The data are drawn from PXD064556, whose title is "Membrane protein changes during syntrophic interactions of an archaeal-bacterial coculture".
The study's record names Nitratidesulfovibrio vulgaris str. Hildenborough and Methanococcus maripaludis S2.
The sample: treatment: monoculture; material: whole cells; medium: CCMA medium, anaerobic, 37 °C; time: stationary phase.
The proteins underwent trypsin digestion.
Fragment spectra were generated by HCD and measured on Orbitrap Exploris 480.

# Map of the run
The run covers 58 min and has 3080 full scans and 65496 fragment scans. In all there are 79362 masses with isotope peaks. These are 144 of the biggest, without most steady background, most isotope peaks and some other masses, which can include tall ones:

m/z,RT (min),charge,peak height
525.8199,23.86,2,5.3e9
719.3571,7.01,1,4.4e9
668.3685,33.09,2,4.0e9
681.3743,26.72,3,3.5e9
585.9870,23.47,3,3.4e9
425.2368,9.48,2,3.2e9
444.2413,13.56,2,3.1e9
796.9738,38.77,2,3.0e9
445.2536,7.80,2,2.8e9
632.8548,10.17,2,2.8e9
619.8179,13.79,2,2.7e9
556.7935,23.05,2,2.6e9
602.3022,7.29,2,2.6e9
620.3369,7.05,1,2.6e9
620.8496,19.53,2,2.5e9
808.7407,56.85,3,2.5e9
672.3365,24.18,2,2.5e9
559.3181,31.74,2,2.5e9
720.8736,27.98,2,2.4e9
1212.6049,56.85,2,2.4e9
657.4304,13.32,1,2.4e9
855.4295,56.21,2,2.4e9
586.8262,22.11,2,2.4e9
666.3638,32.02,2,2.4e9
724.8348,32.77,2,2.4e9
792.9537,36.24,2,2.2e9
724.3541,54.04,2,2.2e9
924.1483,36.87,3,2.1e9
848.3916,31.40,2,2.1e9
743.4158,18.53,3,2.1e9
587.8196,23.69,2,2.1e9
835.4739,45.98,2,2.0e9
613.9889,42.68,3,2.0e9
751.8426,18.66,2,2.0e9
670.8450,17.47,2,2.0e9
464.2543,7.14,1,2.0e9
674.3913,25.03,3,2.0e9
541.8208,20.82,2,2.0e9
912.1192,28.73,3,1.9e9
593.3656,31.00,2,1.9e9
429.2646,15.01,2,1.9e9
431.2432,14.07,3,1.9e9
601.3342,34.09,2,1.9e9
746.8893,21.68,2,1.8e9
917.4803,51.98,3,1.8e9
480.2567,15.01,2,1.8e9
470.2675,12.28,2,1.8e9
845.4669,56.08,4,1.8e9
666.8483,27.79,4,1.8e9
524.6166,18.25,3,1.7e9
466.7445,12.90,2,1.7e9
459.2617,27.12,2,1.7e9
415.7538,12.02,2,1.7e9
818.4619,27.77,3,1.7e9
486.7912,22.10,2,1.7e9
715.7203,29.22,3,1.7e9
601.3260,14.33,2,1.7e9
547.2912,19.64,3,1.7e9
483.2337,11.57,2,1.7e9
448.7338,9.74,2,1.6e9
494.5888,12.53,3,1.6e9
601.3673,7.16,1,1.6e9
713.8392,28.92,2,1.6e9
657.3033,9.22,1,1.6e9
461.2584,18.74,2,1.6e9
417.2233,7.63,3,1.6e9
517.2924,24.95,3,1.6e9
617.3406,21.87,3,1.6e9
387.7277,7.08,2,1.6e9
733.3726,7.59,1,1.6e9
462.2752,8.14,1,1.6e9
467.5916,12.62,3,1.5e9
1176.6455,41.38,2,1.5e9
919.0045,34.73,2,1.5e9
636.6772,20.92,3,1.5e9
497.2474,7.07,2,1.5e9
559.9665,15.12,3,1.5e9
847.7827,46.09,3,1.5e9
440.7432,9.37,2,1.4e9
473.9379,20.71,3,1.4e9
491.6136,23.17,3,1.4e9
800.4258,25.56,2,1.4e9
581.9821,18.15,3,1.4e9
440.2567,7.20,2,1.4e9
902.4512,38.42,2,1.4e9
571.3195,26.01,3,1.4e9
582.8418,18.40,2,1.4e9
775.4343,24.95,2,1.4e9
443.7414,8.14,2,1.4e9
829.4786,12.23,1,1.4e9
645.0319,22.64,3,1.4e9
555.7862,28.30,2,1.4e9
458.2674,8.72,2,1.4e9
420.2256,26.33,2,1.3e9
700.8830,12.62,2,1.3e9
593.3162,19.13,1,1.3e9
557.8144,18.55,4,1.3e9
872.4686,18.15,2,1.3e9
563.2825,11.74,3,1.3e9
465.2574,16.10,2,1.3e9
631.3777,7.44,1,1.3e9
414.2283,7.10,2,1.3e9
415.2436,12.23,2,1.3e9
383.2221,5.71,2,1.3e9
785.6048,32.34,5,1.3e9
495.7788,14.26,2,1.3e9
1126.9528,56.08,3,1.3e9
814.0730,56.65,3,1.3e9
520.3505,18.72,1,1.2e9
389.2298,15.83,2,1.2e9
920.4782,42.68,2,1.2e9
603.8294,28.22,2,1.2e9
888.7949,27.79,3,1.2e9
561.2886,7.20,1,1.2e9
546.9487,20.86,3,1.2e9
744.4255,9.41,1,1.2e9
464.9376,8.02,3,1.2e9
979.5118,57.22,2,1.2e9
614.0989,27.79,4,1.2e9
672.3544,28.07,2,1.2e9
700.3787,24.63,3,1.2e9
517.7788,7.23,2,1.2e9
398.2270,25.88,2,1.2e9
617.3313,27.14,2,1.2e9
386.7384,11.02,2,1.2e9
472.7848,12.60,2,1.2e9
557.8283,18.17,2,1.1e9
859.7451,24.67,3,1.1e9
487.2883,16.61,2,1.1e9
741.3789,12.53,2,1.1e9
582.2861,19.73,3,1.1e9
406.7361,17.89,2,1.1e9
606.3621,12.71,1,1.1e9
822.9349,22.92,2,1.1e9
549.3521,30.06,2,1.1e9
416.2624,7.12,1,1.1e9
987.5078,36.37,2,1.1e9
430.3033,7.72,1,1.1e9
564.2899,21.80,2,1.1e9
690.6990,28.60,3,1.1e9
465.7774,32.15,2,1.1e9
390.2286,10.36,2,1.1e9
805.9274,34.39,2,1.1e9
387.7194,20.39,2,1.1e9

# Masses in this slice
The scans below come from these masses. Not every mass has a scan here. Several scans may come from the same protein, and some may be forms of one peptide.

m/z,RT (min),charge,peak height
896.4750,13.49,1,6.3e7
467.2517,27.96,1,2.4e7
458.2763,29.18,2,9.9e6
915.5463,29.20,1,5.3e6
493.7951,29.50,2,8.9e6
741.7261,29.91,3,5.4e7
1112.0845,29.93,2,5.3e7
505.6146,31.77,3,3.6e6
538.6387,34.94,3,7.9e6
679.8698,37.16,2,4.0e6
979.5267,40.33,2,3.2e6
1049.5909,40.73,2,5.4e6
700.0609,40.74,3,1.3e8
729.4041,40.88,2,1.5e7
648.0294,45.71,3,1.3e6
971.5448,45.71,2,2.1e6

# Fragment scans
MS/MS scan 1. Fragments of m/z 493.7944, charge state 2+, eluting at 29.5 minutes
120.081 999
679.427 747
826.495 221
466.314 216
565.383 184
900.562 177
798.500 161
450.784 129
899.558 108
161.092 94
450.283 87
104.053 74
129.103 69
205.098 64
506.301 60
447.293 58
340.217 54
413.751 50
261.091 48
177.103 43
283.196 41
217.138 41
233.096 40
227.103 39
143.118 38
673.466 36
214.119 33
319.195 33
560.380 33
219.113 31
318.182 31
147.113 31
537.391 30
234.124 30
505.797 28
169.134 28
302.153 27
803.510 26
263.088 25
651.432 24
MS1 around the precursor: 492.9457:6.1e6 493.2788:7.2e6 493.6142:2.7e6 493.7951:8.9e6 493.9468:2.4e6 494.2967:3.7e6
Fragment annotation: y2+ 161.092; b4+ 466.314; b5+ 565.383; b5++ 283.196; b6+ 679.427; b6++ 340.217; b7+ 826.495; b7++ 413.751; a5+ 537.391; a6+ 651.432; a7+ 798.500; int VN 214.119; int FA 219.113; imm(F) 120.081
Candidate peptides:
  RLPVVNFAA: 95%
Source protein: Pyridoxal 5'-phosphate synthase subunit PdxS (pdxS, Q6M115)

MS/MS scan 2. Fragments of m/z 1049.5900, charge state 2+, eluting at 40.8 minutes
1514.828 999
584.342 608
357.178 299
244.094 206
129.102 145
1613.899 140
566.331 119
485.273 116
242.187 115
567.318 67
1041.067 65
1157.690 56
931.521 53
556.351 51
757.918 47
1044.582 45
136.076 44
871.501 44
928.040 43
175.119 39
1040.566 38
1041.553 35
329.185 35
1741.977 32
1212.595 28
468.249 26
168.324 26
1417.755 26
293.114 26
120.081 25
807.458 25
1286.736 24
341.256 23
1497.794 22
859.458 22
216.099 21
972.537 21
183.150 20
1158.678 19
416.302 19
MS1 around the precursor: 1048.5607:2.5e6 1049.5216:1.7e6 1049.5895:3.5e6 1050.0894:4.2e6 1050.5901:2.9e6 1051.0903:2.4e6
Fragment annotation: y1+ 175.119; y3+ 416.302; y8+ 931.521; y10+ 1157.690; y11+ 1286.736; y13+ 1514.828; y13++ 757.918; y14+ 1613.899; y14++ 807.458; y15+ 1741.977; y15++ 871.501; y16++ 928.040; b2+ 244.094; b3+ 357.178; b4+ 485.273; b5+ 584.342; y13-NH3+ 1497.794; b4-NH3+ 468.249; b5-H2O+ 566.331; b5-NH3+ 567.318; a2+ 216.099; a3+ 329.185; a5+ 556.351; parent-NH3++ 1041.067; int LK 242.187; int LKV 341.256
Candidate peptides:
  NELKVPMELISEVAELKR: 99%
Source protein: Pyridoxal 5'-phosphate synthase subunit PdxS (pdxS, Q6M115)

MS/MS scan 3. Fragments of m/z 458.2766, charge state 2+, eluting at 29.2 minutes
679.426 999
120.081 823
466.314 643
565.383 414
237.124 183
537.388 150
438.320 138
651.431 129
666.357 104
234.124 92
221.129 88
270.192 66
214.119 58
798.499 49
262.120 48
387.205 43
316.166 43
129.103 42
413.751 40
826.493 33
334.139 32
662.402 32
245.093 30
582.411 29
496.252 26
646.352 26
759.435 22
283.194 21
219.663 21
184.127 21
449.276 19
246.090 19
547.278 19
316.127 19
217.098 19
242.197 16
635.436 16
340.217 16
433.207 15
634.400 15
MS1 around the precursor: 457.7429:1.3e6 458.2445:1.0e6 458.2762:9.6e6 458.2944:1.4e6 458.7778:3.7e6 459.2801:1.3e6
Compared with scan 1, the neutral mass is about 71.04 Da lighter. The peaks in common include that scan's b4+, b5+, b5++, b6+, b6++, b7+ and b7++.
Fragment annotation: y2+ 237.124; y6+ 646.352; y7+ 759.435; b2+ 270.192; b4+ 466.314; b5+ 565.383; b5++ 283.194; b6+ 679.426; b6++ 340.217; b7+ 826.493; b7++ 413.751; y3-NH3+ 334.139; y4-NH3+ 433.207; b6-NH3+ 662.402; a2+ 242.197; a4+ 438.320; a5+ 537.388; a6+ 651.431; a7+ 798.499; int VN 214.119; int NF-CO 234.124; int NF 262.120; imm(F) 120.081
Candidate peptides:
  RLPVVNFA: 99%
Source protein: Pyridoxal 5'-phosphate synthase subunit PdxS (pdxS, Q6M115)

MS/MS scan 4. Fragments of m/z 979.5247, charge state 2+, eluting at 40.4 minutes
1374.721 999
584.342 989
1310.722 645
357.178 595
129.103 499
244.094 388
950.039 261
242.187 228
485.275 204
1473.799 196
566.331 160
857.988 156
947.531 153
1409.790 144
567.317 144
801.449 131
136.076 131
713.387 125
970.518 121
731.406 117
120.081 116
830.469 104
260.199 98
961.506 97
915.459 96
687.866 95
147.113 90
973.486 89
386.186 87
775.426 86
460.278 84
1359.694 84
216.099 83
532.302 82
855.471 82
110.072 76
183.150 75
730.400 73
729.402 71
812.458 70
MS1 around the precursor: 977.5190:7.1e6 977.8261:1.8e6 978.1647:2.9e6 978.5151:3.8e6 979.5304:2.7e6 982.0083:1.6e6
Relative to scan 2, the neutral mass is about 140.13 Da lighter. Recurring here: scan 2's b2+, b3+, b4+ and b5+. Moved by the same mass, divided by the ion's charge: scan 2's y13+ to 1374.721 (y12+ here), y13++ to 687.866 (y12++ here), y14+ to 1473.799 (y13+ here), y15++ to 801.449 (y14++ here), y16++ to 857.988 (y15++ here).
Fragment annotation: y1+ 147.113; y2+ 260.199; y4+ 460.278; y7+ 775.426; y12+ 1374.721; y12++ 687.866; y13+ 1473.799; y14++ 801.449; y15++ 857.988; b2+ 244.094; b3+ 357.178; b4+ 485.275; b5+ 584.342; y1-H2O+ 129.103; y2-H2O+ 242.187; y12-CH4SO+ 1310.722; y13-CH4SO+ 1409.790; b5-H2O+ 566.331; b5-NH3+ 567.317; a2+ 216.099; parent-CH4SO++ 947.531
Candidate peptides:
  NELKVPM[Oxidation]ELISEVAELK: 90%
Source protein: Pyridoxal 5'-phosphate synthase subunit PdxS (pdxS, Q6M115)

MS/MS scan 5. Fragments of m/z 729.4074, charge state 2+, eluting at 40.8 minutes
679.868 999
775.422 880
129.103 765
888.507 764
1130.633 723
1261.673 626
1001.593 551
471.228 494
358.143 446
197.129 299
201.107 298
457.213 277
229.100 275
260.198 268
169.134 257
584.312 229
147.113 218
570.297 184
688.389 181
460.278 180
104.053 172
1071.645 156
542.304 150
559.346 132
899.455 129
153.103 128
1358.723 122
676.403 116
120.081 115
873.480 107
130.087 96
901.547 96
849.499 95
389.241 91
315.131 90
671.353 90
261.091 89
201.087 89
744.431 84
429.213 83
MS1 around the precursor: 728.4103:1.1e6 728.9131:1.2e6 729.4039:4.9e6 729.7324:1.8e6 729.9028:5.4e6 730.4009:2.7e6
Against scan 4, this peptide measures about 500.23 Da lighter. The peaks in common include that scan's y1+, y2+, y4+ and y7+.
Fragment annotation: y1+ 147.113; y2+ 260.198; y3+ 389.241; y4+ 460.278; y5+ 559.346; y6+ 688.389; y7+ 775.422; y8+ 888.507; y9+ 1001.593; y10+ 1130.633; y11+ 1261.673; y12+ 1358.723; y12++ 679.868; b2+ 197.129; b4+ 457.213; b5+ 570.297; b8+ 899.455; y1-H2O+ 129.103; y1-NH3+ 130.087; a2+ 169.134; a5+ 542.304; int AE 201.087; int PM-CO 201.107; int PM 229.100; int ME 261.091; int PME 358.143; int PMEL 471.228; int PMELI 584.312; imm(M) 104.053
Candidate peptides:
  VPMELISEVAELK: 90%
Source protein: Pyridoxal 5'-phosphate synthase subunit PdxS (pdxS, Q6M115)

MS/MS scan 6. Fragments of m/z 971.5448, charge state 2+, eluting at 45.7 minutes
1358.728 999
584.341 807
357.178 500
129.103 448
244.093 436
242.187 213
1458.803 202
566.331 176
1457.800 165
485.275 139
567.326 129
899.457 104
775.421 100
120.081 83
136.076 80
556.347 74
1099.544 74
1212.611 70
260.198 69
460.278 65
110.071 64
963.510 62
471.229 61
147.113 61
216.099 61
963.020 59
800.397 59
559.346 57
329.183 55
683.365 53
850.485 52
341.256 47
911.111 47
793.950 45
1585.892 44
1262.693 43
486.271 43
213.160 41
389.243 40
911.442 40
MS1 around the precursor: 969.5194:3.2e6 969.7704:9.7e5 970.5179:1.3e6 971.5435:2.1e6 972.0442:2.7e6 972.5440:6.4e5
Against scan 4, the neutral mass is about 15.96 Da lighter. Shared peaks include scan 4's b2+, b3+, b4+, b5+, y1+, y2+, y4+ and y7+.
Fragment annotation: y1+ 147.113; y2+ 260.198; y3+ 389.243; y4+ 460.278; y5+ 559.346; y7+ 775.421; y12+ 1358.728; y13+ 1457.800; y14+ 1585.892; b2+ 244.093; b3+ 357.178; b4+ 485.275; b5+ 584.341; y1-H2O+ 129.103; y2-H2O+ 242.187; b5-H2O+ 566.331; b12-H2O++ 683.365; a2+ 216.099; a3+ 329.183; a5+ 556.347; parent-NH3++ 963.020; int LKV 341.256; int PMEL 471.229; y13+ isotope 1458.803
Candidate peptides:
  NELKVPMELISEVAELK: 90%
Source protein: Pyridoxal 5'-phosphate synthase subunit PdxS (pdxS, Q6M115)

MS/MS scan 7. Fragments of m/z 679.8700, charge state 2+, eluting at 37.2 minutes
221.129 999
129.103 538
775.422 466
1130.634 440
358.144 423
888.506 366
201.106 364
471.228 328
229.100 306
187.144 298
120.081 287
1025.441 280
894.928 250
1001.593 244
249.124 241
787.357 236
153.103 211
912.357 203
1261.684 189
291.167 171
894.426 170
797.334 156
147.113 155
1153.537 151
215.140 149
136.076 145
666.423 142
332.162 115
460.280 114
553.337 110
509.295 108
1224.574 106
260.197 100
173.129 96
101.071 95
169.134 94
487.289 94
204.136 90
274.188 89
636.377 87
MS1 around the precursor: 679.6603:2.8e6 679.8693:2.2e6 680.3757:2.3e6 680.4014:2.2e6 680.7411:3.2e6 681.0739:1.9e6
Relative to scan 5, this peptide measures about 99.07 Da lighter. Shared peaks include that scan's y1+, y2+, y4+, y7+, y8+, y9+, y10+ and y11+. Moved by the same mass: scan 5's b4+ to 358.144 (b3+ here), b5+ to 471.228 (b4+ here).
Fragment annotation: y1+ 147.113; y2+ 260.197; y4+ 460.280; y7+ 775.422; y8+ 888.506; y9+ 1001.593; y10+ 1130.634; y11+ 1261.684; b2+ 229.100; b3+ 358.144; b4+ 471.228; y1-H2O+ 129.103; a2+ 201.106
Candidate peptides:
  PMELISEVAELK: 99%
Source protein: Pyridoxal 5'-phosphate synthase subunit PdxS (pdxS, Q6M115)

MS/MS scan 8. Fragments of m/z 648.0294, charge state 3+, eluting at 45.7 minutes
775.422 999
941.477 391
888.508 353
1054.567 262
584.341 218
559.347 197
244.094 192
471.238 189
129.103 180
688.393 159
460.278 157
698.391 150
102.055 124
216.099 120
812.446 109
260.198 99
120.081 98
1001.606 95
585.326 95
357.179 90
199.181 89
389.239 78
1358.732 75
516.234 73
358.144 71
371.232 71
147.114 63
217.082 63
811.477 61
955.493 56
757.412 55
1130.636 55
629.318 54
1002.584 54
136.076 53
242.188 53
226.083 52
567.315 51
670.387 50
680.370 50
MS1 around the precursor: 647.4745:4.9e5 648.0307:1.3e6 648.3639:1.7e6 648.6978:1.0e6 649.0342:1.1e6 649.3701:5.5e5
The same neutral mass as scan 6, in a different charge state and at about the same time. Shared peaks include scan 6's b5+, y1+, y2+, y3+, y4+, y5+, y7+ and y12+.
Fragment annotation: y1+ 147.114; y2+ 260.198; y3+ 389.239; y4+ 460.278; y5+ 559.347; y6+ 688.393; y7+ 775.422; y8+ 888.508; y10+ 1130.636; y12+ 1358.732; b2+ 244.094; b3+ 357.179; b5+ 584.341; b7+ 812.446; b8+ 941.477; b8++ 471.238; b9+ 1054.567; y1-H2O+ 129.103; y2-H2O+ 242.188; y3-H2O+ 371.232; y6-H2O+ 670.387; y7-H2O+ 757.412; b2-H2O+ 226.083; b5-NH3+ 567.315; a2+ 216.099; int SE 217.082; int PME 358.144; imm(E) 102.055
Candidate peptides:
  NELKVPMELISEVAELK: 99%
Source protein: Pyridoxal 5'-phosphate synthase subunit PdxS (pdxS, Q6M115)

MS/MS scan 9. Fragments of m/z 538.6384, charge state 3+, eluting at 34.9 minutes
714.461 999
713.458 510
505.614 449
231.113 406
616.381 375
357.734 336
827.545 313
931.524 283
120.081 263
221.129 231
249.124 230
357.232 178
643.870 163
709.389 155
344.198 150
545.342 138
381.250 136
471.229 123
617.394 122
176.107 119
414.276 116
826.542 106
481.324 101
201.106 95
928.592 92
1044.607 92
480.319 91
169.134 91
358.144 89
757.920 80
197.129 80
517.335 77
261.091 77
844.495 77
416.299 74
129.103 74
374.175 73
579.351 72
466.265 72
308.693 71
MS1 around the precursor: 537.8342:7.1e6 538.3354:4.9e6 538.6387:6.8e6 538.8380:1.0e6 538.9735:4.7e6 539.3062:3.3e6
Compared with scan 5, the neutral mass is about 156.09 Da heavier. Shared peaks include that scan's b2+. Shifted by that mass: scan 5's y2+ to 416.299 (y3+ here), y3+ to 545.342 (y4+ here), y4+ to 616.381 (y5+ here), y6+ to 844.495 (y7+ here), y7+ to 931.524 (y8+ here).
Fragment annotation: y3+ 416.299; y4+ 545.342; y5+ 616.381; y5++ 308.693; y7+ 844.495; y8+ 931.524; y8++ 466.265; y9+ 1044.607; y10++ 579.351; y11++ 643.870; y12++ 709.389; y13++ 757.920; y13+++ 505.614; b2+ 197.129; a2+ 169.134; int PME 358.144; int MEL 374.175; int PMEL 471.229
Candidate peptides:
  VPMELISEVAELKR: 99%
Source protein: Pyridoxal 5'-phosphate synthase subunit PdxS (pdxS, Q6M115)

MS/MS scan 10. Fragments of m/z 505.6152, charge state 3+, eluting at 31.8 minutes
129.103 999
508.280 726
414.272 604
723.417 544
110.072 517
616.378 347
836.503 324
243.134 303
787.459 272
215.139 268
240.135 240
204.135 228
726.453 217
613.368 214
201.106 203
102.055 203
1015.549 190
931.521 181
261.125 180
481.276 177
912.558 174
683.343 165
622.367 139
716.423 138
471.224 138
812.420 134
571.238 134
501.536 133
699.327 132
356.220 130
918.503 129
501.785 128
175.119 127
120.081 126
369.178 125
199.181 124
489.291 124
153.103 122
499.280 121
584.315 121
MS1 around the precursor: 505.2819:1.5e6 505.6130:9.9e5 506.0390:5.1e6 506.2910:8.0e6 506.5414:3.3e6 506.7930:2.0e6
Fragment annotation: y1+ 175.119; y3+ 489.291; y5+ 716.423; y6+ 787.459; y7+ 918.503; y8+ 1015.549; y8++ 508.280; b5+ 499.280; b4-NH3+ 369.178; b5-H2O+ 481.276
Candidate peptides:
  QSLGIPMANIKWR as its M+1 isotope: 90%

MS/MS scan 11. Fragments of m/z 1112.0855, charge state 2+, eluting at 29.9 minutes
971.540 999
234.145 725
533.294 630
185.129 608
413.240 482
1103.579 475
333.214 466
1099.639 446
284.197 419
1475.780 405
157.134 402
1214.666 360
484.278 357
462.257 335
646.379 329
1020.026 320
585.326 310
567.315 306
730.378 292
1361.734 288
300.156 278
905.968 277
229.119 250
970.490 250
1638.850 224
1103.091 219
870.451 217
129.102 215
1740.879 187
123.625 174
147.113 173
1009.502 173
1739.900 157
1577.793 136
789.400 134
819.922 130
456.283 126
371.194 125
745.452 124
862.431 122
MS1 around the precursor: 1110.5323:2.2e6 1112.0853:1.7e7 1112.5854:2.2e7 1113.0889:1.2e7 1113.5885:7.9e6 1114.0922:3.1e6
Fragment annotation: y1+ 147.113; y2+ 234.145; y3+ 333.214; y4+ 462.257; y5+ 533.294; y6+ 646.379; y7+ 745.452; y9+ 971.540; y10+ 1099.639; y11+ 1214.666; y12+ 1361.734; y13+ 1475.780; y14+ 1638.850; y14++ 819.922; y15+ 1739.900; y15++ 870.451; y16++ 905.968; y17++ 970.490; y18++ 1020.026; b2+ 185.129; b3+ 284.197; b4+ 413.240; b5+ 484.278; b6+ 585.326; b8+ 862.431; b9+ 1009.502; b14+ 1577.793; b14++ 789.400; y1-H2O+ 129.102; b6-H2O+ 567.315; b7-H2O+ 730.378; a2+ 157.134; a5+ 456.283; parent-NH3++ 1103.579; int VE 229.119; int VEA 300.156
Candidate peptides:
  AIVEATYNFDKPEVIAEVSK: 99%
Source protein: Pyridoxal 5'-phosphate synthase subunit PdxS (pdxS, Q6M115)

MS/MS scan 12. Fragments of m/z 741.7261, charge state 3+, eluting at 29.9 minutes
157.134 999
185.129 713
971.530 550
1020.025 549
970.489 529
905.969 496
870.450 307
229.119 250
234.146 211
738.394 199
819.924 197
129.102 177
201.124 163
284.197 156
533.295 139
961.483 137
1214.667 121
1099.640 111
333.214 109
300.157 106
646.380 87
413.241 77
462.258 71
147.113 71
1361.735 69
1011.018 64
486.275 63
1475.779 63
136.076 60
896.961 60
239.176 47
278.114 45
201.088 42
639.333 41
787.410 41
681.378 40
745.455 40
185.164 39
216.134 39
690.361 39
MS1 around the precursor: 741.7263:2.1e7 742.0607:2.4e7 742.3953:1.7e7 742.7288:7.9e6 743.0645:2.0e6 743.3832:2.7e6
The same neutral mass as scan 11, in a different charge state and at about the same time. The peaks in common include that scan's y11+, y12+, y13+, y14++, y15++, y16++, y17++ and y18++.
Fragment annotation: y1+ 147.113; y2+ 234.146; y3+ 333.214; y4+ 462.258; y5+ 533.295; y6+ 646.380; y7+ 745.455; y9++ 486.275; y10+ 1099.640; y11+ 1214.667; y12+ 1361.735; y12++ 681.378; y13+ 1475.779; y13++ 738.394; y14++ 819.924; y15++ 870.450; y16++ 905.969; y17++ 970.489; y18++ 1020.025; b2+ 185.129; b3+ 284.197; b4+ 413.241; y1-H2O+ 129.102; y2-H2O+ 216.134; y16-H2O++ 896.961; y17-H2O++ 961.483; y18-H2O++ 1011.018; a2+ 157.134; int EA 201.088; int VE-CO 201.124; int VE 229.119; int YN 278.114; int VEA 300.157; int PEVIAE 639.333; imm(Y) 136.076
Candidate peptides:
  AIVEATYNFDKPEVIAEVSK: 99%
Source protein: Pyridoxal 5'-phosphate synthase subunit PdxS (pdxS, Q6M115)

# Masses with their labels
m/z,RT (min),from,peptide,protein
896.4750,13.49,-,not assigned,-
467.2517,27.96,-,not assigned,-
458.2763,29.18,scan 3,RLPVVNFA,pdxS
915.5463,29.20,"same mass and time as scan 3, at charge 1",RLPVVNFA,pdxS
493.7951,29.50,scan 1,RLPVVNFAA,pdxS
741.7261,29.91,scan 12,AIVEATYNFDKPEVIAEVSK,pdxS
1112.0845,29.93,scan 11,AIVEATYNFDKPEVIAEVSK,pdxS
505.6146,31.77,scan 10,QSLGIPMANIKWR as its M+1 isotope,-
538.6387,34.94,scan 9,VPMELISEVAELKR,pdxS
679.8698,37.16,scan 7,PMELISEVAELK,pdxS
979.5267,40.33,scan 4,NELKVPM[Oxidation]ELISEVAELK,pdxS
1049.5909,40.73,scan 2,NELKVPMELISEVAELKR,pdxS
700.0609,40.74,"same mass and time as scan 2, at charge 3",NELKVPMELISEVAELKR,pdxS
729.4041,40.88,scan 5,VPMELISEVAELK,pdxS
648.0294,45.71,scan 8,NELKVPMELISEVAELK,pdxS
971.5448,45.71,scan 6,NELKVPMELISEVAELK,pdxS

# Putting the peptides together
- Scans 1, 2, 3, 4, 5, 6, 7, 8, 9, 11 and 12: 8 peptides of Pyridoxal 5'-phosphate synthase subunit PdxS (pdxS, Q6M115). These scans cover residues 192-217 and 255-274 of its 299 residues.